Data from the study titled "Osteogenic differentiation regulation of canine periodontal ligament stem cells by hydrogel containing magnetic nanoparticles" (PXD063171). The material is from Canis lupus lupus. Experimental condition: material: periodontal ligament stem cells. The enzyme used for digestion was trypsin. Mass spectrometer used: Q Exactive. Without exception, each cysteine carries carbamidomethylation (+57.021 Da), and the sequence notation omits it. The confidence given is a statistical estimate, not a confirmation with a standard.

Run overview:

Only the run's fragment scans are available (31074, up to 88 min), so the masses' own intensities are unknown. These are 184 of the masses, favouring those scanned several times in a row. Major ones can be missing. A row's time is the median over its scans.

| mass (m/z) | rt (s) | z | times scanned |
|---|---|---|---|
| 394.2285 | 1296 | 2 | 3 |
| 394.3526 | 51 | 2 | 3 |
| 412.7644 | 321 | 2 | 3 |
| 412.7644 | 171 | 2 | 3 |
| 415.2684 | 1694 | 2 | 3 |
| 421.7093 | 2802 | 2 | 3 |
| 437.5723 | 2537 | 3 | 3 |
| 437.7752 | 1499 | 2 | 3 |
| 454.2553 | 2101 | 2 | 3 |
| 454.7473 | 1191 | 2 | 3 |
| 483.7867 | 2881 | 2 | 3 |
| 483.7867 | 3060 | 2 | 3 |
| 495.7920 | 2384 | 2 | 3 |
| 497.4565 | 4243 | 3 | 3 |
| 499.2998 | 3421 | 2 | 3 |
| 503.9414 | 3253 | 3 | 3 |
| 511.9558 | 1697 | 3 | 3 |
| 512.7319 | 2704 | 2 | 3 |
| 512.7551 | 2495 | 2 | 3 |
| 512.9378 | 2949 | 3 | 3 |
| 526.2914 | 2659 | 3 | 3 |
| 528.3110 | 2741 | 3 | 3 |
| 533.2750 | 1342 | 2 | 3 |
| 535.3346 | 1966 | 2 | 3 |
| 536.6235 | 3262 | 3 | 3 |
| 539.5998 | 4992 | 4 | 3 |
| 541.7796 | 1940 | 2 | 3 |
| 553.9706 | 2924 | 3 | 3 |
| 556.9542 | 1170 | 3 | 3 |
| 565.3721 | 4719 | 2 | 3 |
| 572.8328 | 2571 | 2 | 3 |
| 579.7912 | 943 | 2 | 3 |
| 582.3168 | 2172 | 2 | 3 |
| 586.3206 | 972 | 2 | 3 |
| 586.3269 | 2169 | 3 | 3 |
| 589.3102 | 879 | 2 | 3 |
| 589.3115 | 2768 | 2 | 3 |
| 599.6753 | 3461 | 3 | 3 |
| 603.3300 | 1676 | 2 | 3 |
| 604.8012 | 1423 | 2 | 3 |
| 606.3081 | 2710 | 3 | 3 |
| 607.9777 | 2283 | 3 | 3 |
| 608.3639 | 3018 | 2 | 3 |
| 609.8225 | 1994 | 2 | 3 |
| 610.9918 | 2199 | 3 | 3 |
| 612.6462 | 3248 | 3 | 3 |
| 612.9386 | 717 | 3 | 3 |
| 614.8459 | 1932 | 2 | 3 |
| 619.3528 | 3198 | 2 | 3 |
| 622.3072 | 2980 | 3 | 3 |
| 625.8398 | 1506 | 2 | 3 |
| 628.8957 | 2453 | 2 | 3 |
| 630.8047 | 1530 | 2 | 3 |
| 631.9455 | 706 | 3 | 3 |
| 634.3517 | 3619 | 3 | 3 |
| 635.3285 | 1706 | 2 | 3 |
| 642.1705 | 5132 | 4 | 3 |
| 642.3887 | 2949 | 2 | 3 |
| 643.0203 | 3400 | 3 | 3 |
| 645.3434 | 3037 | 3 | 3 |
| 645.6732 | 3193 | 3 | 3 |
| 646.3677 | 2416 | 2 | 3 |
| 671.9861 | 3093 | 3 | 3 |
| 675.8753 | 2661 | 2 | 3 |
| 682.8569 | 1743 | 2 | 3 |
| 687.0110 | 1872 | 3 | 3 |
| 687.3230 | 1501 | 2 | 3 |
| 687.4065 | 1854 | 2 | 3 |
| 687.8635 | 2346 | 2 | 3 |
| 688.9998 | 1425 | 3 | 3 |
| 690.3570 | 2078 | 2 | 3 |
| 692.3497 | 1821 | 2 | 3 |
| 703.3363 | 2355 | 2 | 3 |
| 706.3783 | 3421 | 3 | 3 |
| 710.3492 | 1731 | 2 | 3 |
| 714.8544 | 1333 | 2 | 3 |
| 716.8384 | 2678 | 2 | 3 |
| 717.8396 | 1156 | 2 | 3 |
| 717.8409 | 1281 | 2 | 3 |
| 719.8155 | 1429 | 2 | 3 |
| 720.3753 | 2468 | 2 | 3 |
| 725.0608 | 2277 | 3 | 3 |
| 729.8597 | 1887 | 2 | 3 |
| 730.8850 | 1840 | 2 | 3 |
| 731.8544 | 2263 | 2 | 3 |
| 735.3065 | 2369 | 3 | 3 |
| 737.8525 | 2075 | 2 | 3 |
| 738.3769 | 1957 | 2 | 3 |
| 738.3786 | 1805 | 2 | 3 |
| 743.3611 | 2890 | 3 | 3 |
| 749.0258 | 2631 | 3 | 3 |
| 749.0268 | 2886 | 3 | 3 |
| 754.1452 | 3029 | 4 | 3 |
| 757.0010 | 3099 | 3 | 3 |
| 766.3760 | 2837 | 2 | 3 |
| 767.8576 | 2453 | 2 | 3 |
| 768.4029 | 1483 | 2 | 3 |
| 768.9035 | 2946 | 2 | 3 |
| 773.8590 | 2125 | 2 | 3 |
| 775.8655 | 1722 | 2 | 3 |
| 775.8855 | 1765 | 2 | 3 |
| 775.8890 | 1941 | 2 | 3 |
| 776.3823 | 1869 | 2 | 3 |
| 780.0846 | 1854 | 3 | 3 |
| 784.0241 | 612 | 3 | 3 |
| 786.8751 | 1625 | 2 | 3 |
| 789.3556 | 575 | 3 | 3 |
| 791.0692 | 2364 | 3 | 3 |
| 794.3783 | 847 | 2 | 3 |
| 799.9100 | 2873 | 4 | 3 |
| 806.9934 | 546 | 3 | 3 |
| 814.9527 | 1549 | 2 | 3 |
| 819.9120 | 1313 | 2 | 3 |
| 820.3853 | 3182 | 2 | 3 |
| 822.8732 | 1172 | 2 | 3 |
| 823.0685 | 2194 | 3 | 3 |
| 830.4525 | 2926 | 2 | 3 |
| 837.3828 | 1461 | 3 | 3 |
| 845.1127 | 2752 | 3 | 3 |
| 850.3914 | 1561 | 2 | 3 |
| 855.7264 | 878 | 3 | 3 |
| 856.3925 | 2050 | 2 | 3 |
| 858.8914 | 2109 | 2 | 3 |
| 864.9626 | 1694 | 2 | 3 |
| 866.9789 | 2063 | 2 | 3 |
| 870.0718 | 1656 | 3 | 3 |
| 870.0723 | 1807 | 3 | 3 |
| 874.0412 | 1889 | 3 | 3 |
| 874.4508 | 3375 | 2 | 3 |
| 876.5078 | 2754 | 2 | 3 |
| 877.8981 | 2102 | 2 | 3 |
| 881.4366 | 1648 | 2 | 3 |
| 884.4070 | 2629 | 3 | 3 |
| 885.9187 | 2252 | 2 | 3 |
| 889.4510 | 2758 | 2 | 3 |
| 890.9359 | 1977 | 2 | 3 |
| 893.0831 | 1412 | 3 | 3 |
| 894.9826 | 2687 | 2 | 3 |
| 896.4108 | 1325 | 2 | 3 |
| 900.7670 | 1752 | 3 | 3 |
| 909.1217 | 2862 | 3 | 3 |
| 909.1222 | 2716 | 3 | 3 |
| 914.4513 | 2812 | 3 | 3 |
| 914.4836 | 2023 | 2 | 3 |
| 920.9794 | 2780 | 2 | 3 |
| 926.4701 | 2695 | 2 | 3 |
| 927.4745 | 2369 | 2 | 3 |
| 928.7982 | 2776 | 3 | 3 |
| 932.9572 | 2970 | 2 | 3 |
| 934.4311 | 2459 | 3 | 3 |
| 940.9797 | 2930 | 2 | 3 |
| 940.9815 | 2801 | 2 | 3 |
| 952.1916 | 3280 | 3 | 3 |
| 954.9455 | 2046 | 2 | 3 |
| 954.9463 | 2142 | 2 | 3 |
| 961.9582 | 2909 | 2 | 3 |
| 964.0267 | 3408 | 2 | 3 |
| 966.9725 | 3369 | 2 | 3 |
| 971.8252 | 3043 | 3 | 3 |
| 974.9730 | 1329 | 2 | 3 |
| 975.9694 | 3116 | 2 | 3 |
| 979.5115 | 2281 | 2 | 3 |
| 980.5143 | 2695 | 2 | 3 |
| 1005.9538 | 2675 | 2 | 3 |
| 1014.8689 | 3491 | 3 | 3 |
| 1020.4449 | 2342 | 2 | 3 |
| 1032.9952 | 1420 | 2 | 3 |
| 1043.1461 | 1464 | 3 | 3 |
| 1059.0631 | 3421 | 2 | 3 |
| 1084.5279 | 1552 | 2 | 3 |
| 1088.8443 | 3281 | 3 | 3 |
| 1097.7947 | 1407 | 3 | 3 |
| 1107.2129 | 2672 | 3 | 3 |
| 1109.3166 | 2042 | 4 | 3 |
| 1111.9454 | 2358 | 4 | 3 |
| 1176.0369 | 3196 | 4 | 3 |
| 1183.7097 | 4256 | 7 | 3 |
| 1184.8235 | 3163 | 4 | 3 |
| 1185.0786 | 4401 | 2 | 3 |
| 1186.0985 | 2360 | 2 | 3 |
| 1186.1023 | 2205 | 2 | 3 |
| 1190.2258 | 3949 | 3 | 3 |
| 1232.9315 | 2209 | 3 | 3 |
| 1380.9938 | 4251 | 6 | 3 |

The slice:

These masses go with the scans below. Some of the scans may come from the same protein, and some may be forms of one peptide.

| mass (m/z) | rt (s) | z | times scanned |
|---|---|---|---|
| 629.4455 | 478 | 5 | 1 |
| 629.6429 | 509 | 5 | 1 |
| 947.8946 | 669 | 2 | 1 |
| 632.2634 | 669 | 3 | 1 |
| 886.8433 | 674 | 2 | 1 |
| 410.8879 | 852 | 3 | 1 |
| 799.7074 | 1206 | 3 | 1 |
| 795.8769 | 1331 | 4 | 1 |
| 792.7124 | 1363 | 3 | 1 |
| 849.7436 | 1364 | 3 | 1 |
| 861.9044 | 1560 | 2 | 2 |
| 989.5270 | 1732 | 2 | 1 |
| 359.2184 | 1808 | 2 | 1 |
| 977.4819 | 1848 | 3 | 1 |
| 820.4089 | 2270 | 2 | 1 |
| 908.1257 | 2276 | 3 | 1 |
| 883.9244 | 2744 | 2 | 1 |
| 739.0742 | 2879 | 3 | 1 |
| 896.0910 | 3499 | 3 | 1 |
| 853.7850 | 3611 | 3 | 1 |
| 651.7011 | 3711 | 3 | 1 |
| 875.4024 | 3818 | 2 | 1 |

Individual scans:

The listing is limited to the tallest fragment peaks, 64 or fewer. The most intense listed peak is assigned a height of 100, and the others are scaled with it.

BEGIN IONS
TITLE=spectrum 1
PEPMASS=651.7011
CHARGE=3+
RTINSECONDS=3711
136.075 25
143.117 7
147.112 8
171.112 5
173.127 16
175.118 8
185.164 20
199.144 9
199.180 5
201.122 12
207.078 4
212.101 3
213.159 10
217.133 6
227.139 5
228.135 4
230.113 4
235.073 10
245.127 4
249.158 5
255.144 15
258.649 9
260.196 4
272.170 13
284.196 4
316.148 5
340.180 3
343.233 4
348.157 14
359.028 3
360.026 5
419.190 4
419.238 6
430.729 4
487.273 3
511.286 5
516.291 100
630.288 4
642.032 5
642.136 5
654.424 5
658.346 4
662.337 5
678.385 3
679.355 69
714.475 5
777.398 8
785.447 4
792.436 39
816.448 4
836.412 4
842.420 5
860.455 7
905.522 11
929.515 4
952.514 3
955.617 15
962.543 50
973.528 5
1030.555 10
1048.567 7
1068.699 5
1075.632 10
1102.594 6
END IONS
Suggested sequence: LVQTSFTTIGLLYPFPR
Estimated confidence: 99%
Protein: Tenascin (TNC, A0A8I3NFV4)
Assigned peaks: 136.075: immonium Y, 143.117: int IG-CO, 171.112: int IG, 175.118: y(1), 185.164: a(2), 212.101: int QT-H2O, 213.159: b(2), 217.133: int PF-CO, 228.135: int VQ, 230.113: int QT, 245.127: int PF, 255.144: y(2)-NH3, 258.649: y(4) 2+, 272.170: y(2), 284.196: int IGL, 340.180: y(5) 2+, 419.238: y(3), 511.286: b(5)-H2O, 516.291: y(4), 679.355: y(5), 792.436: y(6), 860.455: b(8)-H2O, 905.522: y(7), 962.543: y(8), 973.528: b(9)-H2O, 1030.555: b(10)-H2O, 1048.567: b(10), 1075.632: y(9)

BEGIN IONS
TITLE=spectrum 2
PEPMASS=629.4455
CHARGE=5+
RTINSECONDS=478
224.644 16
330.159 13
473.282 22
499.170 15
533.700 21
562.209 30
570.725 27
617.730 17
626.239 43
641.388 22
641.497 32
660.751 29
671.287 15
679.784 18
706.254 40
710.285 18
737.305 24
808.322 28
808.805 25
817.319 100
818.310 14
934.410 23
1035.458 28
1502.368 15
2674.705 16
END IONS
Suggested sequence: GCSGHGHCVNGQCVCDEGHTGEDCGQLR
Estimated confidence: 90%
Protein: Tenascin (TNC, A0A8I3NFV4)
Assigned peaks: 473.282: y(4), 499.170: b(5), 533.700: b(10) 2+, 562.209: b(11) 2+, 617.730: b(12)-NH3 2+, 626.239: b(12) 2+, 679.784: y(12) 2+, 706.254: b(13) 2+, 737.305: y(13) 2+, 808.805: y(14)-NH3 2+, 817.319: y(14) 2+, 934.410: y(8), 1035.458: y(9)

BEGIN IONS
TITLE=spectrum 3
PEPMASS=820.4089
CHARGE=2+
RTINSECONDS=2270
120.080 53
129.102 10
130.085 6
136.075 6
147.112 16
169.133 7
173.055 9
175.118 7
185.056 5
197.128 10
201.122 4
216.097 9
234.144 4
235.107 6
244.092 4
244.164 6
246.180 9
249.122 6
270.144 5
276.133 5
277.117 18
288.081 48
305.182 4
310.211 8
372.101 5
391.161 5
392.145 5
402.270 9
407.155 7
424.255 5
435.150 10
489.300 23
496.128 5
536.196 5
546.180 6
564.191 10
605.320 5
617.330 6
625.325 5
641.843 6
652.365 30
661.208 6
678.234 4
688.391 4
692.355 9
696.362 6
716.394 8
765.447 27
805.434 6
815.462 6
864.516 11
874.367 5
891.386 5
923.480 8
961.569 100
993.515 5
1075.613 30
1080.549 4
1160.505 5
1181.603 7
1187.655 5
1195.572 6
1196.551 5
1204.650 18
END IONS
Suggested sequence: DGDFENPVLYSGVVK with an M+1 precursor
Estimated confidence: 99%
Protein: Endoplasmic reticulum resident protein 29 (ERP29, A0A8C0P2T5)
Assigned peaks: 120.080: immonium F, 129.102: y(1)-H2O, 130.085: y(1)-NH3, 136.075: immonium Y, 147.112: y(1), 169.133: int PV-CO, 173.055: b(2), 197.128: int PV, 216.097: int EN-CO, 244.092: int EN, 246.180: y(2), 249.122: int FE-CO, 277.117: int FE, 288.081: b(3), 310.211: int PVL, 391.161: int FEN, 392.145: int DFE, 402.270: y(4), 407.155: a(4), 424.255: int NPVL, 435.150: b(4), 489.300: y(5), 536.196: a(5), 546.180: b(5)-H2O, 564.191: b(5), 617.330: int PVLYSG, 652.365: y(6), 661.208: b(6)-NH3, 678.234: b(6), 765.447: y(7), 864.516: y(8), 961.569: y(9), 1075.613: y(10), 1204.650: y(11)

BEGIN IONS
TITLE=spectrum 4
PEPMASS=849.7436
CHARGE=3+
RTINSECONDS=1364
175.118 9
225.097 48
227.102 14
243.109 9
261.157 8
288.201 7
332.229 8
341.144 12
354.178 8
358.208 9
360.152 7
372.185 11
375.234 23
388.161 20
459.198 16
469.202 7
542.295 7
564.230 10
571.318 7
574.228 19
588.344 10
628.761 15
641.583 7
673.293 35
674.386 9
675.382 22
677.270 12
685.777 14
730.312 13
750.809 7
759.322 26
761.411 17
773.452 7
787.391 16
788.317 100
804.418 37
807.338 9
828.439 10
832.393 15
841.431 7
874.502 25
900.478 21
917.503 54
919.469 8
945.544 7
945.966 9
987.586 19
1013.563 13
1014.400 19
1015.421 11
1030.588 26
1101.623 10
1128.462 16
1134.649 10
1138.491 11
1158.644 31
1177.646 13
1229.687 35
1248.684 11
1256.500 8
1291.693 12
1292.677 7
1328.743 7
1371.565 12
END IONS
Suggested sequence: SHYADVDPENQNFLLESNVGK(carb)K
Estimated confidence: 85%
Protein: Sodium-coupled neutral amino acid symporter 2 (SLC38A2, A0A8C0TBV2)
Assigned peaks: 225.097: b(2), 227.102: int PE, 243.109: int NQ, 261.157: int FL, 341.144: int PEN, 358.208: y(3)-NH3, 375.234: y(3), 388.161: b(3), 459.198: b(4), 469.202: int PENQ, 571.318: y(5)-NH3, 574.228: b(5), 588.344: y(5), 628.761: b(11) 2+, 673.293: b(6), 675.382: y(6), 677.270: b(12)-NH3 2+, 685.777: b(12) 2+, 730.312: int PENQNF, 750.809: b(13)-NH3 2+, 759.322: b(13) 2+, 787.391: y(7)-NH3, 788.317: b(7), 804.418: y(7), 807.338: b(14)-NH3 2+, 900.478: y(8)-NH3, 917.503: y(8), 1013.563: y(9)-NH3, 1014.400: b(9), 1030.588: y(9), 1128.462: b(10), 1177.646: y(10), 1256.500: b(11), 1291.693: y(11)

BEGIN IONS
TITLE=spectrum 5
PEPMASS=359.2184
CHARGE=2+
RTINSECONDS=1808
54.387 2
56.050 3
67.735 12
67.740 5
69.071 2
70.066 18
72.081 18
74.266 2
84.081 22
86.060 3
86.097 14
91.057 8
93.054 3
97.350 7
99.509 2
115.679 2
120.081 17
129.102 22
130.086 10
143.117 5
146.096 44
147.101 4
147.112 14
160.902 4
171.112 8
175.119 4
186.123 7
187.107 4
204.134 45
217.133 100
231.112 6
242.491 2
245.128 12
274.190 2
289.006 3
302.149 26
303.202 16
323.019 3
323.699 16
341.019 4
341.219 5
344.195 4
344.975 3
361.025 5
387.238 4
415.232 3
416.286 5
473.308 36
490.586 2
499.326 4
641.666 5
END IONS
Suggested sequence: (+26)-AFGLVGK
Estimated confidence: 85%
Protein: Sodium-coupled neutral amino acid symporter 2 (SLC38A2, A0A8C0TBV2)
Assigned peaks: 70.066: a(1), 72.081: immonium V, 84.081: immonium K-NH3, 86.097: immonium L/I, 120.081: immonium F, 129.102: y(1)-H2O, 130.086: y(1)-NH3, 143.117: int GL-CO, 147.112: y(1), 171.112: int GL, 186.123: y(2)-H2O, 187.107: y(2)-NH3, 204.134: y(2), 217.133: a(2), 245.128: b(2), 302.149: b(3), 303.202: y(3), 387.238: a(4), 415.232: b(4), 416.286: y(4), 473.308: y(5)

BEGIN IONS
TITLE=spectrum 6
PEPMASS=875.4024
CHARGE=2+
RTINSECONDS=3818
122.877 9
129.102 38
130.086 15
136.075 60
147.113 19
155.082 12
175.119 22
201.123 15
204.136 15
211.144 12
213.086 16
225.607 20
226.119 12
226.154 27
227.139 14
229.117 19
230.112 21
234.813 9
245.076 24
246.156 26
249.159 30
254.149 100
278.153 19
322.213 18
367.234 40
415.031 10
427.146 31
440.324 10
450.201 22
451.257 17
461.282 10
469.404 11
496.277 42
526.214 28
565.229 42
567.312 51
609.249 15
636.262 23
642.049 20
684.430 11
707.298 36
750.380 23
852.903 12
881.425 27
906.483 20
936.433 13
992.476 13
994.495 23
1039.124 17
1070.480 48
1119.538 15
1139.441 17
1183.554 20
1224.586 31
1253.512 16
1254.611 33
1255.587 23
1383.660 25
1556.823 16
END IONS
Suggested sequence: (pyro)-QADEVTEIMLNNFDK
Estimated confidence: 90%
Protein: Vesicle-associated membrane protein 5 (VAMP5, A0A8P0SCW0)
Assigned peaks: 129.102: y(1)-H2O, 130.086: y(1)-NH3, 147.113: y(1), 155.082: a(2), 427.146: b(4), 526.214: b(5), 609.249: b(6)-H2O, 750.380: y(6), 881.425: y(7), 994.495: y(8), 1224.586: y(10)

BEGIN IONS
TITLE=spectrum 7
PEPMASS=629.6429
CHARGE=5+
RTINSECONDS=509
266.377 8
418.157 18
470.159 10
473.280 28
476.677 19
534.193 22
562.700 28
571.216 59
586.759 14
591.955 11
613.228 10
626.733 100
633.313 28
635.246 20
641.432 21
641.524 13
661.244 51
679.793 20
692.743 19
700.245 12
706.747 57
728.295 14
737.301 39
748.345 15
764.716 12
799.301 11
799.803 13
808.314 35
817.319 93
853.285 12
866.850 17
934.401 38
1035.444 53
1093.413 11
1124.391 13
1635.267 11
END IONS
Compared with scan 2, this peptide measures about 0.99 Da heavier. The peaks in common include scan 2's y(4), y(8), y(9), y(12) 2+, y(13) 2+ and y(14) 2+. Moved by the same mass, divided by the ion's charge: that scan's b(10) 2+ to 534.193, b(11) 2+ to 562.700, b(12) 2+ to 626.733, b(13) 2+ to 706.747.
Suggested sequence: GCSGHGHCVN(deam)GQCVCDEGHTGEDCGQLR
Estimated confidence: 98%
Protein: Tenascin (TNC, A0A8I3NFV4)
Assigned peaks: 418.157: b(12) 3+, 473.280: y(4), 476.677: b(9) 2+, 534.193: b(10) 2+, 562.700: b(11) 2+, 586.759: y(10) 2+, 626.733: b(12) 2+, 633.313: y(5), 679.793: y(12) 2+, 706.747: b(13) 2+, 728.295: y(13)-H2O 2+, 737.301: y(13) 2+, 748.345: y(6), 808.314: y(14)-H2O 2+, 817.319: y(14) 2+, 853.285: b(8), 866.850: y(15) 2+, 934.401: y(8), 1035.444: y(9), 1124.391: b(11)

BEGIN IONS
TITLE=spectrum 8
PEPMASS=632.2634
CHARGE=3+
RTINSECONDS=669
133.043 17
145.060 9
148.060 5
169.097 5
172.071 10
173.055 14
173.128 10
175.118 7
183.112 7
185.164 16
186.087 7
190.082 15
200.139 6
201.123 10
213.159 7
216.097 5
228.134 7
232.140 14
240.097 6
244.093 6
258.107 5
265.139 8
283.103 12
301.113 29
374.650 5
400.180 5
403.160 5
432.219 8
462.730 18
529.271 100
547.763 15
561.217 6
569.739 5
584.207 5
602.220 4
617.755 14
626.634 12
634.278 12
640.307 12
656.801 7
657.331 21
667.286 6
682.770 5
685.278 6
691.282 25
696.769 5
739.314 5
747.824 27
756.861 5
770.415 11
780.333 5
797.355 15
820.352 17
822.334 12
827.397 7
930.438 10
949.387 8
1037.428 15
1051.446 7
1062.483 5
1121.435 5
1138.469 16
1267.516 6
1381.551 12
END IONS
Suggested sequence: EQCTTGAGCCLQPAEGR
Estimated confidence: 90%
Protein: Tenascin (TNC, A0A8I3NFV4)
Assigned peaks: 133.043: immonium C(cam), 175.118: y(1), 186.087: int GAG, 232.140: y(2), 240.097: b(2)-H2O, 258.107: b(2), 265.139: y(5) 2+, 432.219: y(4), 529.271: y(5), 602.220: b(5)-H2O, 640.307: y(6)-NH3, 657.331: y(6), 770.415: y(7), 930.438: y(8)

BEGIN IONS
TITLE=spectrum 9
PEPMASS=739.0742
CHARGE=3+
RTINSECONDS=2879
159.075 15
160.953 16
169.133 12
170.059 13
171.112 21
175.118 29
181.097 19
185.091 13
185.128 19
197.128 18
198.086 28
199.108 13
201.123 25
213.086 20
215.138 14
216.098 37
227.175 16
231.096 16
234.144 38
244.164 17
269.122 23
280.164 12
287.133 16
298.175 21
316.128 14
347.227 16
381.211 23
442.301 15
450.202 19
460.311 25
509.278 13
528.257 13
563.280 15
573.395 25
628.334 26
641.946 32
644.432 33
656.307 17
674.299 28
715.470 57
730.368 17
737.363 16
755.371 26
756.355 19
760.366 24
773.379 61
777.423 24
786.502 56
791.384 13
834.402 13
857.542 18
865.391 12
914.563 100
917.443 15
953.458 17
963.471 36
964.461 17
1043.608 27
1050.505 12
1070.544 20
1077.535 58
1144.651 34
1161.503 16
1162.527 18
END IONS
Suggested sequence: AASQSTQVPTVTEGAAAALLLSK with an M+1 precursor
Estimated confidence: 99%
Protein: Stalled ribosome sensor GCN1 (GCN1, A0A8C0PIM7)
Assigned peaks: 159.075: int AS, 169.133: int VP-CO, 171.112: int PT-CO, 181.097: int PT-H2O, 185.128: int AL, 197.128: int VP, 198.086: int SQ-H2O, 199.108: int PT, 201.123: int TV, 213.086: int TE-H2O, 216.098: int SQ, 227.175: int LL, 231.096: int TE, 234.144: y(2), 269.122: int ASQ-H2O, 280.164: int VPT-H2O, 287.133: int ASQ, 298.175: int VPT, 347.227: y(3), 442.301: y(4)-H2O, 460.311: y(4), 573.395: y(5), 644.432: y(6), 715.470: y(7), 755.371: b(8)-H2O, 756.355: b(8)-NH3, 773.379: b(8), 786.502: y(8), 857.542: y(9), 914.563: y(10), 953.458: b(10)-H2O, 1043.608: y(11), 1070.544: b(11), 1144.651: y(12)

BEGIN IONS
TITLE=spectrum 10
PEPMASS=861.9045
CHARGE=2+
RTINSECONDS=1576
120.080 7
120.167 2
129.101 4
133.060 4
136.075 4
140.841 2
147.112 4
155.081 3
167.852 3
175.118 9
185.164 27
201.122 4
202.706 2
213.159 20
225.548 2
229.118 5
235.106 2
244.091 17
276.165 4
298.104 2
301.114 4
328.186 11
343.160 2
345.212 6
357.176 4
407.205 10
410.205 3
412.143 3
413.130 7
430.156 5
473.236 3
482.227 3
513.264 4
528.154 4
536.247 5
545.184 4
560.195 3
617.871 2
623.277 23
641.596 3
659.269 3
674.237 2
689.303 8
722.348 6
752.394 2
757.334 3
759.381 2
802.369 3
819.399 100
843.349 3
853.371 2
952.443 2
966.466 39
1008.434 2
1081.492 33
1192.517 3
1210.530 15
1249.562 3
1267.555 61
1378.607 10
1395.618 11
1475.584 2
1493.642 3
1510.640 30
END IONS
Suggested sequence: VLDQGEDFPVSEMTR
Estimated confidence: 99%
Protein: Endoplasmic reticulum resident protein 29 (ERP29, A0A8C0P2T5)
Assigned peaks: 120.080: immonium F, 175.118: y(1), 185.164: a(2), 201.122: int LD-CO, 213.159: b(2), 229.118: int LD, 244.091: int DQ, 276.165: y(2), 301.114: int DQG, 328.186: b(3), 357.176: int LDQ, 407.205: y(3), 410.205: y(7) 2+, 430.156: int DQGE, 513.264: b(5), 536.247: y(4), 623.277: y(5), 689.303: y(12)-H2O 2+, 722.348: y(6), 757.334: b(7), 802.369: y(7)-NH3, 819.399: y(7), 966.466: y(8), 1081.492: y(9), 1192.517: y(10)-H2O, 1210.530: y(10), 1267.555: y(11), 1395.618: y(12), 1510.640: y(13)

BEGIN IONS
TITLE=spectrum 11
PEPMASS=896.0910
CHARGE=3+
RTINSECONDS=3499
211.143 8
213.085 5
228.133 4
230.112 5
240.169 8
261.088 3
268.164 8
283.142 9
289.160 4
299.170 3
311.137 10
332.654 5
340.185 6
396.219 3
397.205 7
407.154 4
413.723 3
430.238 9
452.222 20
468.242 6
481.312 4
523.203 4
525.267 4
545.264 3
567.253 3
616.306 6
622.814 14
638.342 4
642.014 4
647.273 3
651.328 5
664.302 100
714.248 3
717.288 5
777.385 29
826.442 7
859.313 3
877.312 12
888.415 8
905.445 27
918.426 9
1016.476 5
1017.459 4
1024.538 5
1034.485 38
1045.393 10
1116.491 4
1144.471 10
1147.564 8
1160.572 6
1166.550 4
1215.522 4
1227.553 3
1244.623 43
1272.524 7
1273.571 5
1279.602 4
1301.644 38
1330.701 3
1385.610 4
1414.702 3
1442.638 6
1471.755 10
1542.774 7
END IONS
Suggested sequence: YFYDQCPAVAGLGPIEQLPDYNR
Estimated confidence: 99%
Protein: Cytochrome b-c1 complex subunit 1, mitochondrial (UQCRC1, A0A8P0NEI5)
Assigned peaks: 211.143: int PI, 213.085: int PD, 228.133: int VAG, 268.164: int PAV, 283.142: a(2), 289.160: y(2), 299.170: int AVAG, 311.137: b(2), 332.654: y(5) 2+, 340.185: int PIE, 396.219: int PAVAG, 397.205: int GPIE, 407.154: int YDQ, 452.222: y(3), 468.242: int PIEQ, 567.253: y(4), 622.814: y(10) 2+, 647.273: y(5)-NH3, 651.328: y(11) 2+, 664.302: y(5), 717.288: b(5), 777.385: y(6), 859.313: b(6)-H2O, 877.312: b(6), 888.415: y(7)-NH3, 905.445: y(7), 1016.476: y(8)-H2O, 1017.459: y(8)-NH3, 1034.485: y(8), 1045.393: b(8), 1144.471: b(9), 1147.564: y(9), 1215.522: b(10), 1244.623: y(10), 1272.524: b(11), 1301.644: y(11), 1385.610: b(12), 1442.638: b(13), 1471.755: y(13), 1542.774: y(14)

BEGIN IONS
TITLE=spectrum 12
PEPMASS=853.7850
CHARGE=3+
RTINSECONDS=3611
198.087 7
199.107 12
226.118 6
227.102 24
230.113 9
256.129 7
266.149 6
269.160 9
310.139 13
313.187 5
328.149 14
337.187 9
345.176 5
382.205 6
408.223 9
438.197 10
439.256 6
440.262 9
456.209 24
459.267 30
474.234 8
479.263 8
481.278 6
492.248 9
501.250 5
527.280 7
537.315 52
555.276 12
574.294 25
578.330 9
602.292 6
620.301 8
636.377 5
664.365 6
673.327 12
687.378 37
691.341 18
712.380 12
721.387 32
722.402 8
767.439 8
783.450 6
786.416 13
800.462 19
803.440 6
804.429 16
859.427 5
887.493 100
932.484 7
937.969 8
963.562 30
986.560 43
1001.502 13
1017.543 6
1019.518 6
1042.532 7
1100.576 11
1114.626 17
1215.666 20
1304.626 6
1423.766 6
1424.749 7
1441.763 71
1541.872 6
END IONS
Suggested sequence: TATFAQALQSVPETQVSLLDNGLR
Estimated confidence: 99%
Protein: Cytochrome b-c1 complex subunit 1, mitochondrial (UQCRC1, A0A8P0NEI5)
Assigned peaks: 199.107: int PE-CO, 227.102: int PE, 230.113: int TQ, 256.129: b(3)-H2O, 310.139: int PET-H2O, 313.187: int QAL, 328.149: int PET, 456.209: int PETQ, 459.267: y(4), 474.234: b(5)-H2O, 492.248: b(5), 555.276: int PETQV, 574.294: y(5), 602.292: b(6)-H2O, 620.301: b(6), 673.327: b(7)-H2O, 687.378: y(6), 691.341: b(7), 712.380: y(13)-H2O 2+, 721.387: y(13) 2+, 786.416: b(8)-H2O, 800.462: y(7), 804.429: b(8), 887.493: y(8), 932.484: b(9), 986.560: y(9), 1001.502: b(10)-H2O, 1019.518: b(10), 1100.576: b(11)-H2O, 1114.626: y(10), 1215.666: y(11), 1423.766: y(13)-H2O, 1424.749: y(13)-NH3, 1441.763: y(13)

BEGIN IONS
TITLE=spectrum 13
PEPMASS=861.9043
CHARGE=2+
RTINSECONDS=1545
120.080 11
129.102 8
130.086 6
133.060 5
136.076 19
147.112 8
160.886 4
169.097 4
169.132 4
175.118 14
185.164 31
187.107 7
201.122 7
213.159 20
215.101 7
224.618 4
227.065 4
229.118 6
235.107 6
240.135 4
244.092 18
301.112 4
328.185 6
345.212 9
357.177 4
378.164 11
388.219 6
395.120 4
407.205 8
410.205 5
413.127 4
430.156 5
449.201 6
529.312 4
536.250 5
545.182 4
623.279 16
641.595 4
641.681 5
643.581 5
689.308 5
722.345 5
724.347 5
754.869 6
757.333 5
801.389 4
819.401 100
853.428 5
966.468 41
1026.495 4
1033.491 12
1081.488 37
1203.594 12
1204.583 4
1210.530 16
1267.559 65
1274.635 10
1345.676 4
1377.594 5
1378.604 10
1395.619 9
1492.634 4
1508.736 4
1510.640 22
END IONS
Same precursor as scan 10. The peaks in common include that scan's y(7), y(7) 2+, y(8), y(9), y(10), y(11), y(12) and y(13).
Suggested sequence: VLDQGEDFPVSEMTR
Estimated confidence: 99%
Protein: Endoplasmic reticulum resident protein 29 (ERP29, A0A8C0P2T5)
Assigned peaks: 120.080: immonium F, 169.097: int VS-H2O, 175.118: y(1), 185.164: a(2), 187.107: int VS, 201.122: int LD-CO, 213.159: b(2), 229.118: int LD, 244.092: int DQ, 301.112: int DQG, 328.185: b(3), 357.177: int LDQ, 407.205: y(3), 410.205: y(7) 2+, 430.156: int DQGE, 536.250: y(4), 623.279: y(5), 689.308: y(12)-H2O 2+, 722.345: y(6), 757.333: b(7), 801.389: y(7)-H2O, 819.401: y(7), 966.468: y(8), 1081.488: y(9), 1210.530: y(10), 1267.559: y(11), 1377.594: y(12)-H2O, 1395.619: y(12), 1492.634: y(13)-H2O, 1510.640: y(13)

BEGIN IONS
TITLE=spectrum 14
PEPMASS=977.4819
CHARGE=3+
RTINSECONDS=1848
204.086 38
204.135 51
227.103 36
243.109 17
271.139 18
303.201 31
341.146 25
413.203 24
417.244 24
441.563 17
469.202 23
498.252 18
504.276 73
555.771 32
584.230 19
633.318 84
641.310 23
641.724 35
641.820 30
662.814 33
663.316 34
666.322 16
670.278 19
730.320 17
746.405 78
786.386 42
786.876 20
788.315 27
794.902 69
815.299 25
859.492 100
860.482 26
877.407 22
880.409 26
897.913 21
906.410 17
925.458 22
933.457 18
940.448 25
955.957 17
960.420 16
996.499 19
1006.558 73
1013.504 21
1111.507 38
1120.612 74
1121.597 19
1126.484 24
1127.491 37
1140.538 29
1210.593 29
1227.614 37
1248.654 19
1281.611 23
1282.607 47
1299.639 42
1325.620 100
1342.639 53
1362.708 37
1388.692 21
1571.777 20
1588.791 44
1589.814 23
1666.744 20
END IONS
Suggested sequence: QAALK(carb)SHYADVDPENQNFLLESNVGK
Estimated confidence: 90%
Protein: Sodium-coupled neutral amino acid symporter 2 (SLC38A2, A0A8C0TBV2)
Assigned peaks: 204.135: y(2), 227.103: int PE, 243.109: int NQ, 271.139: b(3), 303.201: y(3), 341.146: int PEN, 417.244: y(4), 469.202: int PENQ, 498.252: b(9)-H2O 2+, 504.276: y(5), 555.771: b(10)-H2O 2+, 633.318: y(6), 662.814: b(12)-H2O 2+, 663.316: b(12)-NH3 2+, 730.320: int PENQNF, 746.405: y(7), 786.386: y(14)-NH3 2+, 794.902: y(14) 2+, 859.492: y(8), 925.458: b(8)-NH3, 996.499: b(9)-NH3, 1006.558: y(9), 1013.504: b(9), 1111.507: b(10)-NH3, 1120.612: y(10), 1140.538: b(20)-H2O 2+, 1210.593: b(11)-NH3, 1227.614: b(11), 1248.654: y(11), 1325.620: b(12)-NH3, 1342.639: b(12), 1362.708: y(12), 1571.777: y(14)-NH3, 1588.791: y(14)

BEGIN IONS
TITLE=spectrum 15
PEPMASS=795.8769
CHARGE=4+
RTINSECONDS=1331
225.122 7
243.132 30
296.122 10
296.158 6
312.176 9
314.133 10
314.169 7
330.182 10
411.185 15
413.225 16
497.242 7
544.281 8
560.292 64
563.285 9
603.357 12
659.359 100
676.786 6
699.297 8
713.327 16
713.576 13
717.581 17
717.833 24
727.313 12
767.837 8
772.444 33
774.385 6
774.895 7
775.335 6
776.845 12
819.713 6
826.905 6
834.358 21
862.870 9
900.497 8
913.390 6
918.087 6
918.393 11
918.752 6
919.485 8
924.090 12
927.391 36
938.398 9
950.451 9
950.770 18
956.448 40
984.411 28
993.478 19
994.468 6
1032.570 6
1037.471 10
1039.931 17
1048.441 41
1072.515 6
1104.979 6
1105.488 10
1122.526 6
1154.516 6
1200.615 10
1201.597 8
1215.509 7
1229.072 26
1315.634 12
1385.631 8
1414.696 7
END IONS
Suggested sequence: ELAPPSEPSESFQEHTVDGENQIVFTHR
Estimated confidence: 99%
Protein: Tenascin (TNC, A0A8I3NFV4)
Assigned peaks: 225.122: b(2)-H2O, 243.132: b(2), 296.122: int PSE-H2O, 296.158: b(3)-H2O, 312.176: y(2), 314.133: int PSE, 314.169: b(3), 330.182: y(5) 2+, 411.185: int PPSE, 413.225: y(3), 560.292: y(4), 563.285: y(9)-H2O 2+, 659.359: y(5), 717.581: y(25) 4+, 717.833: y(25) 4+ 13C, 772.444: y(6), 819.713: y(21) 3+, 826.905: y(14) 2+, 900.497: y(7), 924.090: y(24) 3+, 956.448: y(25) 3+, 1037.471: b(10), 1072.515: y(18) 2+, 1200.615: y(10), 1229.072: y(21) 2+, 1315.634: y(11), 1385.631: y(24) 2+, 1414.696: y(12)
Further peaks fit a co-eluting peptide: KDGSCGVAYVVQEPGDYEVSVK/3 at m/z 796.05, with 775.335: b(8), 938.398: b(9), 993.478: y(9), 1122.526: y(10)

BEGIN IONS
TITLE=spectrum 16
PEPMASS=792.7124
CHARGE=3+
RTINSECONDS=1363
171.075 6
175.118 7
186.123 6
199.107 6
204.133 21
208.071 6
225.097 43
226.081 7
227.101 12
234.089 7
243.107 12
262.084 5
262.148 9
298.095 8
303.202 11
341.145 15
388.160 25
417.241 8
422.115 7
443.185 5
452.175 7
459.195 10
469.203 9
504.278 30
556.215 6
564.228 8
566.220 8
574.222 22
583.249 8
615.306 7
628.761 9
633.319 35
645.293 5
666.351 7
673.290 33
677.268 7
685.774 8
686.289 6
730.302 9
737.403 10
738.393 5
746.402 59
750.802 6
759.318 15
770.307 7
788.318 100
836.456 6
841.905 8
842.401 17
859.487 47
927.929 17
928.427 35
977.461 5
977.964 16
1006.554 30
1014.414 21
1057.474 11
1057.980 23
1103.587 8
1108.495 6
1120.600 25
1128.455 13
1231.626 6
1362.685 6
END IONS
Against scan 4, this peptide measures about 171.09 Da lighter. The peaks in common include that scan's b(5), b(6), b(7), b(9), b(10), b(11) 2+, b(12) 2+ and b(13) 2+. Moved by the same mass: scan 4's y(5) to 417.241 (y(4) here), y(6) to 504.278 (y(5) here), y(7) to 633.319 (y(6) here), y(8) to 746.402 (y(7) here), y(9) to 859.487 (y(8) here).
Suggested sequence: SHYADVDPENQNFLLESNVGK
Estimated confidence: 99%
Protein: Sodium-coupled neutral amino acid symporter 2 (SLC38A2, A0A8C0TBV2)
Assigned peaks: 186.123: y(2)-H2O, 199.107: int PE-CO, 204.133: y(2), 225.097: b(2), 227.101: int PE, 243.107: int NQ, 303.202: y(3), 341.145: int PEN, 388.160: b(3), 417.241: y(4), 443.185: b(8) 2+, 459.195: b(4), 469.203: int PENQ, 504.278: y(5), 556.215: b(5)-H2O, 574.222: b(5), 583.249: int PENQN, 615.306: y(6)-H2O, 628.761: b(11) 2+, 633.319: y(6), 645.293: a(6), 673.290: b(6), 677.268: b(12)-NH3 2+, 685.774: b(12) 2+, 746.402: y(7), 750.802: b(13)-NH3 2+, 759.318: b(13) 2+, 770.307: b(7)-H2O, 788.318: b(7), 859.487: y(8), 1006.554: y(9), 1014.414: b(9), 1120.600: y(10), 1128.455: b(10), 1231.626: y(11)-NH3, 1362.685: y(12)

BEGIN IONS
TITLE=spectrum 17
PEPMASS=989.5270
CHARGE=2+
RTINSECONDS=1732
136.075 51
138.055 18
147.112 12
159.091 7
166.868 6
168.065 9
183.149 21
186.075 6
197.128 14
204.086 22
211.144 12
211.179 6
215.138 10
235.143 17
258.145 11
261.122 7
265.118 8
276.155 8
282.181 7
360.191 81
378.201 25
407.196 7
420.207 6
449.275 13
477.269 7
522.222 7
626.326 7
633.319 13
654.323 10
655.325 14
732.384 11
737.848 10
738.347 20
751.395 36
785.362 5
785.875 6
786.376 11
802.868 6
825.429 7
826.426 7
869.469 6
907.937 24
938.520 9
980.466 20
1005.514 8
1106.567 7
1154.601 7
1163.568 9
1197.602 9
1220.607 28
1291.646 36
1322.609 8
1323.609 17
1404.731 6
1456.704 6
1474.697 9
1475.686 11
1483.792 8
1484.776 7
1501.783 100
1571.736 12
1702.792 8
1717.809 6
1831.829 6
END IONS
Suggested sequence: ITYVPIAGGTSSVVNVDGTK
Estimated confidence: 99%
Protein: Tenascin (TNC, A0A8I3NFV4)
Assigned peaks: 136.075: immonium Y, 147.112: y(1), 183.149: int PI-CO, 197.128: b(2)-H2O, 211.144: int PI, 215.138: b(2), 265.118: int TY, 282.181: int PIA, 360.191: b(3)-H2O, 378.201: b(3), 420.207: y(4), 449.275: a(4), 477.269: b(4), 633.319: y(6), 732.384: y(7), 751.395: y(16) 2+, 1005.514: y(10), 1106.567: y(11), 1220.607: y(13), 1291.646: y(14), 1404.731: y(15), 1501.783: y(16)

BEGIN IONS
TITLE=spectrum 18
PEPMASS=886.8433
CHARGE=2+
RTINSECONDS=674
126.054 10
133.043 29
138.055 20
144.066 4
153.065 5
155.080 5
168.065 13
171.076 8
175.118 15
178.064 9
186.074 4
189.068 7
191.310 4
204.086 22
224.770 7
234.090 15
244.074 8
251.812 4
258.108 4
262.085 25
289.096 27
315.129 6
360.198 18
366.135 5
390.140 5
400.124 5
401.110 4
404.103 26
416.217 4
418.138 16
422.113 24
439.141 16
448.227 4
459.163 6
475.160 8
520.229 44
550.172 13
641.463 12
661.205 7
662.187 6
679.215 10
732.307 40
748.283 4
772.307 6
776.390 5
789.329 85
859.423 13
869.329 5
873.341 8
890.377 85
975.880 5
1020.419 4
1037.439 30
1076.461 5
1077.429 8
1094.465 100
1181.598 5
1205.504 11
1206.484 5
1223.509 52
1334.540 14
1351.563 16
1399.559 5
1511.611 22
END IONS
Suggested sequence: CTCQEGFTGPDCGQR
Estimated confidence: 99%
Protein: Tenascin (TNC, A0A8I3NFV4)
Assigned peaks: 133.043: a(1), 155.080: int GP, 175.118: y(1), 234.090: a(2), 244.074: b(2)-H2O, 258.108: int QE, 262.085: b(2), 289.096: int CQ, 315.129: int QEG, 360.198: y(3), 390.140: int TCQ, 400.124: int CQE-H2O, 404.103: b(3)-H2O, 418.138: int CQE, 422.113: b(3), 475.160: int CQEG, 520.229: y(4), 550.172: b(4), 661.205: b(5)-H2O, 662.187: b(5)-NH3, 679.215: b(5), 732.307: y(6), 772.307: y(7)-NH3, 789.329: y(7), 873.341: y(8)-NH3, 890.377: y(8), 1020.419: y(9)-NH3, 1037.439: y(9), 1076.461: y(10)-H2O, 1077.429: y(10)-NH3, 1094.465: y(10), 1205.504: y(11)-H2O, 1206.484: y(11)-NH3, 1223.509: y(11), 1334.540: y(12)-NH3, 1351.563: y(12), 1511.611: y(13)

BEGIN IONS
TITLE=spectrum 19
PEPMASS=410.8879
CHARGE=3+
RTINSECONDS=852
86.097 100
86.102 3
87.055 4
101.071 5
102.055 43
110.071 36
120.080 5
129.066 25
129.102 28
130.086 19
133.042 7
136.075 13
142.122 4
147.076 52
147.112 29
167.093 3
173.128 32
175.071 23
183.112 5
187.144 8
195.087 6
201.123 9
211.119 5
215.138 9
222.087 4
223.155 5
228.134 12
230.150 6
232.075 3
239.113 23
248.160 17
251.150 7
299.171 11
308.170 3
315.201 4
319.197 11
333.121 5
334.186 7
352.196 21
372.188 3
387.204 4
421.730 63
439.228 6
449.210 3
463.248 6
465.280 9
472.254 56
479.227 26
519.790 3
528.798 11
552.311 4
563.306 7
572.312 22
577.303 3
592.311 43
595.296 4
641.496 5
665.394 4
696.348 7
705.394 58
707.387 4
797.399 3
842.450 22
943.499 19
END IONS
Suggested sequence: SSITHLLCATK
Estimated confidence: 99%
Protein: Sodium-coupled neutral amino acid symporter 2 (SLC38A2, A0A8C0TBV2)
Assigned peaks: 86.097: immonium L/I, 110.071: immonium H, 129.102: y(1)-H2O, 130.086: y(1)-NH3, 133.042: immonium C(cam), 147.076: a(2), 147.112: y(1), 173.128: int SI-CO, 175.071: b(2), 183.112: int SI-H2O, 187.144: int IT-CO, 201.123: int SI, 211.119: int TH-CO, 215.138: int IT, 223.155: int HL-CO, 230.150: y(2)-H2O, 232.075: int CA, 239.113: int TH, 248.160: y(2), 251.150: int HL, 319.197: y(3), 333.121: int CAT, 334.186: int ITH-H2O, 352.196: int ITH, 387.204: int LLC, 421.730: y(7) 2+, 439.228: int SITH, 463.248: y(8)-H2O 2+, 465.280: int ITHL, 472.254: y(8) 2+, 479.227: y(4), 519.790: y(9)-H2O 2+, 528.798: y(9) 2+, 563.306: y(10)-H2O 2+, 572.312: y(10) 2+, 592.311: y(5), 705.394: y(6), 842.450: y(7), 943.499: y(8)

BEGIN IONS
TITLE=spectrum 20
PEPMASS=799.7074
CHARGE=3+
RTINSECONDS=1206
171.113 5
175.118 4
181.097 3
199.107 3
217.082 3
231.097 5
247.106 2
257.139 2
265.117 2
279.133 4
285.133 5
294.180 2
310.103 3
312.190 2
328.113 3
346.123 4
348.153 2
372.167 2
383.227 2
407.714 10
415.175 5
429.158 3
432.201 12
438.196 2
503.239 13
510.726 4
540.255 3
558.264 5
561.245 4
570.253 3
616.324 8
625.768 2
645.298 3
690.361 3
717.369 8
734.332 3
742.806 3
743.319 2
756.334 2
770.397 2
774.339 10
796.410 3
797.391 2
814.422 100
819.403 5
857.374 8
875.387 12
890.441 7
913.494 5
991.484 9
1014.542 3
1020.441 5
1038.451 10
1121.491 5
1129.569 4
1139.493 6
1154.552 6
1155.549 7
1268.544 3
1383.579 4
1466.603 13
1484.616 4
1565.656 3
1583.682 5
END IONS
Suggested sequence: HFSSVSETYTEDTVPTLAPCR
Estimated confidence: 99%
Protein: Cytochrome b-c1 complex subunit 1, mitochondrial (UQCRC1, A0A8P0NEI5)
Assigned peaks: 171.113: int PT-CO, 175.118: y(1), 181.097: int PT-H2O, 199.107: int PT, 217.082: int SE, 231.097: int ET, 247.106: int TY-H2O, 257.139: a(2), 265.117: int TY, 285.133: b(2), 294.180: int PTL-H2O, 312.190: int PTL, 328.113: int TED-H2O, 346.123: int TED, 372.167: b(3), 383.227: int PTLA, 407.714: y(7) 2+, 415.175: y(3)-NH3, 432.201: y(3), 438.196: b(8) 2+, 503.239: y(4), 510.726: b(9)-H2O 2+, 540.255: b(5)-H2O, 558.264: b(5), 561.245: b(10)-H2O 2+, 570.253: b(10) 2+, 616.324: y(5), 625.768: b(11)-H2O 2+, 645.298: b(6), 717.369: y(6), 742.806: b(13) 2+, 756.334: b(7)-H2O, 774.339: b(7), 796.410: y(7)-H2O, 797.391: y(7)-NH3, 814.422: y(7), 857.374: b(8)-H2O, 875.387: b(8), 913.494: y(8), 1014.542: y(9), 1020.441: b(9)-H2O, 1038.451: b(9), 1121.491: b(10)-H2O, 1129.569: y(10), 1139.493: b(10), 1268.544: b(11), 1383.579: b(12), 1466.603: b(13)-H2O, 1484.616: b(13), 1565.656: b(14)-H2O, 1583.682: b(14)

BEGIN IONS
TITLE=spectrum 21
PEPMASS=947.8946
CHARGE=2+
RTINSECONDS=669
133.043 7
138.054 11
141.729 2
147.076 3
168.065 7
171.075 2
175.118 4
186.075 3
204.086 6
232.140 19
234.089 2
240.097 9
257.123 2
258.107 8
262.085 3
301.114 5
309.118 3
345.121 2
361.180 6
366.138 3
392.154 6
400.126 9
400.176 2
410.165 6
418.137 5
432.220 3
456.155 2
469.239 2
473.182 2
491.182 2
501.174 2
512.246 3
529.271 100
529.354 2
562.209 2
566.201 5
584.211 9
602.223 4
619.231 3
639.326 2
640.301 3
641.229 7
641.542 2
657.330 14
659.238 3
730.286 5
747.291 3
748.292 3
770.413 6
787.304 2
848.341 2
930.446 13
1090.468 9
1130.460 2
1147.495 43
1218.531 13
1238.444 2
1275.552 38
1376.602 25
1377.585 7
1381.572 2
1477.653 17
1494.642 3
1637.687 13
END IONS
The same neutral mass as scan 8, in a different charge state and at about the same time. The peaks in common include scan 8's b(2), y(1), y(2), y(4), y(5), y(6), y(7) and y(8).
Suggested sequence: EQCTTGAGCCLQPAEGR
Estimated confidence: 99%
Protein: Tenascin (TNC, A0A8I3NFV4)
Assigned peaks: 133.043: immonium C(cam), 175.118: y(1), 232.140: y(2), 234.089: int CT-CO, 240.097: b(2)-H2O, 258.107: b(2), 262.085: int CT, 361.180: y(3), 400.126: b(3)-H2O, 418.137: b(3), 432.220: y(4), 501.174: b(4)-H2O, 512.246: y(5)-NH3, 529.271: y(5), 562.209: int CCLQ, 602.223: b(5)-H2O, 640.301: y(6)-NH3, 657.330: y(6), 659.238: b(6)-H2O, 730.286: b(7)-H2O, 748.292: b(7), 770.413: y(7), 787.304: b(8)-H2O, 930.446: y(8), 1090.468: y(9), 1130.460: y(10)-NH3, 1147.495: y(10), 1218.531: y(11), 1275.552: y(12), 1376.602: y(13), 1477.653: y(14), 1637.687: y(15)

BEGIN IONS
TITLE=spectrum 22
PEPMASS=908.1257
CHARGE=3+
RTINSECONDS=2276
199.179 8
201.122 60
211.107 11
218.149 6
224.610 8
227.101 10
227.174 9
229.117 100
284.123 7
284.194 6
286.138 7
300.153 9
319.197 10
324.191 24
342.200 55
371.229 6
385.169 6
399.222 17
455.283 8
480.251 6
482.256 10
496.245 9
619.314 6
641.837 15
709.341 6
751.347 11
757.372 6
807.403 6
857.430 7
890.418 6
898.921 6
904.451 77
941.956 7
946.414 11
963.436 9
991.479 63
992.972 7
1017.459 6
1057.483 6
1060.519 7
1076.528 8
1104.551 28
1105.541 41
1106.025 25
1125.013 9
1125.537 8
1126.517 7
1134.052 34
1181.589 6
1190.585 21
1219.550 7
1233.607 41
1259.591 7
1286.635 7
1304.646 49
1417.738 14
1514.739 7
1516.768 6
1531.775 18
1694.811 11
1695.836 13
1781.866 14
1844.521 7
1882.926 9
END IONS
Suggested sequence: EVILGPETTSYNLAELSPSTHYTAK with an M+1 precursor
Estimated confidence: 99%
Protein: Tenascin (TNC, A0A8I3NFV4)
Assigned peaks: 199.179: int IL-CO, 201.122: a(2), 211.107: b(2)-H2O, 218.149: y(2), 227.101: int PE, 227.174: int IL, 229.117: b(2), 284.123: int GPE, 284.194: int ILG, 286.138: int PST, 319.197: y(3), 324.191: b(3)-H2O, 342.200: b(3), 385.169: int GPET, 455.283: b(4), 482.256: y(4), 496.245: y(9) 2+, 619.314: y(5), 757.372: y(14)-H2O 2+, 807.403: y(7), 904.451: y(8), 941.956: y(17) 2+, 991.479: y(9), 1104.551: y(10), 1105.541: y(20) 2+, 1125.537: y(21)-NH3 2+, 1134.052: y(21) 2+, 1181.589: y(22)-H2O 2+, 1190.585: b(11), 1233.607: y(11), 1286.635: b(12)-H2O, 1304.646: b(12), 1417.738: b(13), 1514.739: y(14)-NH3, 1531.775: y(14), 1694.811: y(15), 1781.866: y(16), 1882.926: y(17)

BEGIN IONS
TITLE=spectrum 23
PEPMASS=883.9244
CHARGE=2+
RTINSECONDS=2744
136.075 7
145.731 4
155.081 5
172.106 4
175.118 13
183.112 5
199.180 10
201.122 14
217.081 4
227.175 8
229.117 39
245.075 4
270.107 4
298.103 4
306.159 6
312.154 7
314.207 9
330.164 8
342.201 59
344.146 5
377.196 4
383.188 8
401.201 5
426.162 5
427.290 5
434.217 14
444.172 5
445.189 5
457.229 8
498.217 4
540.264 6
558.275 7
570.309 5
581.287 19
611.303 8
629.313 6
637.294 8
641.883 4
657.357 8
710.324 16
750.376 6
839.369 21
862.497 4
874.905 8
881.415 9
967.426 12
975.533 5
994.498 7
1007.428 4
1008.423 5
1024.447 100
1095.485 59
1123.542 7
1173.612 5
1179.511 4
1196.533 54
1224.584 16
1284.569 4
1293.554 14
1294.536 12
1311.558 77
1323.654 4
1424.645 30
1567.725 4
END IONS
Suggested sequence: LDILDTAGQEEFGAMR with an M+1 precursor
Estimated confidence: 90%
Protein: RAS related (RRAS, A0A8C0SVX7)
Assigned peaks: 175.118: y(1), 199.180: int IL-CO, 201.122: a(2), 217.081: int DT, 227.175: int IL, 229.117: b(2), 306.159: y(2), 312.154: int LDT-H2O, 314.207: a(3), 330.164: int LDT, 342.201: b(3), 377.196: y(3), 401.201: int LDTA, 434.217: y(4), 444.172: int GQEE, 457.229: int DILD, 570.309: b(5), 581.287: y(5), 710.324: y(6), 839.369: y(7), 874.905: precursor-NH3 2+, 967.426: y(8), 1007.428: y(9)-NH3, 1008.423: y(9)-NH3 13C, 1024.447: y(9), 1095.485: y(10), 1179.511: y(11)-NH3, 1196.533: y(11), 1293.554: y(12)-H2O, 1294.536: y(12)-NH3, 1311.558: y(12), 1424.645: y(13)

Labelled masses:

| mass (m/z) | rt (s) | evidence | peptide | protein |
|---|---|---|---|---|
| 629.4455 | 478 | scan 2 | GCSGHGHCVNGQCVCDEGHTGEDCGQLR | TNC |
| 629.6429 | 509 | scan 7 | GCSGHGHCVN(deam)GQCVCDEGHTGEDCGQLR | TNC |
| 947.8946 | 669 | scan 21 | EQCTTGAGCCLQPAEGR | TNC |
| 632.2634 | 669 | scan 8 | EQCTTGAGCCLQPAEGR | TNC |
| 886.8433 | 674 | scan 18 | CTCQEGFTGPDCGQR | TNC |
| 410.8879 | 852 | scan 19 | SSITHLLCATK | SLC38A2 |
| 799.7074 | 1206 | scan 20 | HFSSVSETYTEDTVPTLAPCR | UQCRC1 |
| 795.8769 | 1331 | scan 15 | ELAPPSEPSESFQEHTVDGENQIVFTHR | TNC |
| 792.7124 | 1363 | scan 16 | SHYADVDPENQNFLLESNVGK | SLC38A2 |
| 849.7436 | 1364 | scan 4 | SHYADVDPENQNFLLESNVGK(carb)K | SLC38A2 |
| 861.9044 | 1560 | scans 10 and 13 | VLDQGEDFPVSEMTR | ERP29 |
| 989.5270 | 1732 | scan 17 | ITYVPIAGGTSSVVNVDGTK | TNC |
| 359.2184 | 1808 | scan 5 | (+26)-AFGLVGK | SLC38A2 |
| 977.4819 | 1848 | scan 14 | QAALK(carb)SHYADVDPENQNFLLESNVGK | SLC38A2 |
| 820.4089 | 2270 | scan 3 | DGDFENPVLYSGVVK with an M+1 precursor | ERP29 |
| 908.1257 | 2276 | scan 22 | EVILGPETTSYNLAELSPSTHYTAK with an M+1 precursor | TNC |
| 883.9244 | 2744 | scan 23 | LDILDTAGQEEFGAMR with an M+1 precursor | RRAS |
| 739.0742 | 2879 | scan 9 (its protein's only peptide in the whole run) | AASQSTQVPTVTEGAAAALLLSK with an M+1 precursor | GCN1 (rests on one peptide) |
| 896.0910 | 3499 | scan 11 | YFYDQCPAVAGLGPIEQLPDYNR | UQCRC1 |
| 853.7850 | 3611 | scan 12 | TATFAQALQSVPETQVSLLDNGLR | UQCRC1 |
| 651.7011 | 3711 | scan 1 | LVQTSFTTIGLLYPFPR | TNC |
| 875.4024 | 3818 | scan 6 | (pyro)-QADEVTEIMLNNFDK | VAMP5 |

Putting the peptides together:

- Scans 1, 2, 7, 8, 15, 17, 18, 21 and 22: 7 peptides of Tenascin (TNC, A0A8I3NFV4). These scans cover residues 76-103, 138-154, 411-438, 578-592, 1925-1944, 2113-2137 and 2149-2165 of its 2384 residues.
- Scans 3, 10 and 13: 2 peptides of Endoplasmic reticulum resident protein 29 (ERP29, A0A8C0P2T5). These scans cover residues 123-137 and 209-223 of its 261 residues.
- Scans 4, 5, 14, 16 and 19: 5 peptides of Sodium-coupled neutral amino acid symporter 2 (SLC38A2, A0A8C0TBV2). These scans cover residues 81-107, 188-194 and 442-452 of its 552 residues.
- Scans 11, 12 and 20: 3 peptides of Cytochrome b-c1 complex subunit 1, mitochondrial (UQCRC1, A0A8P0NEI5). These scans cover residues 36-59, 250-270 and 449-471 of its 481 residues.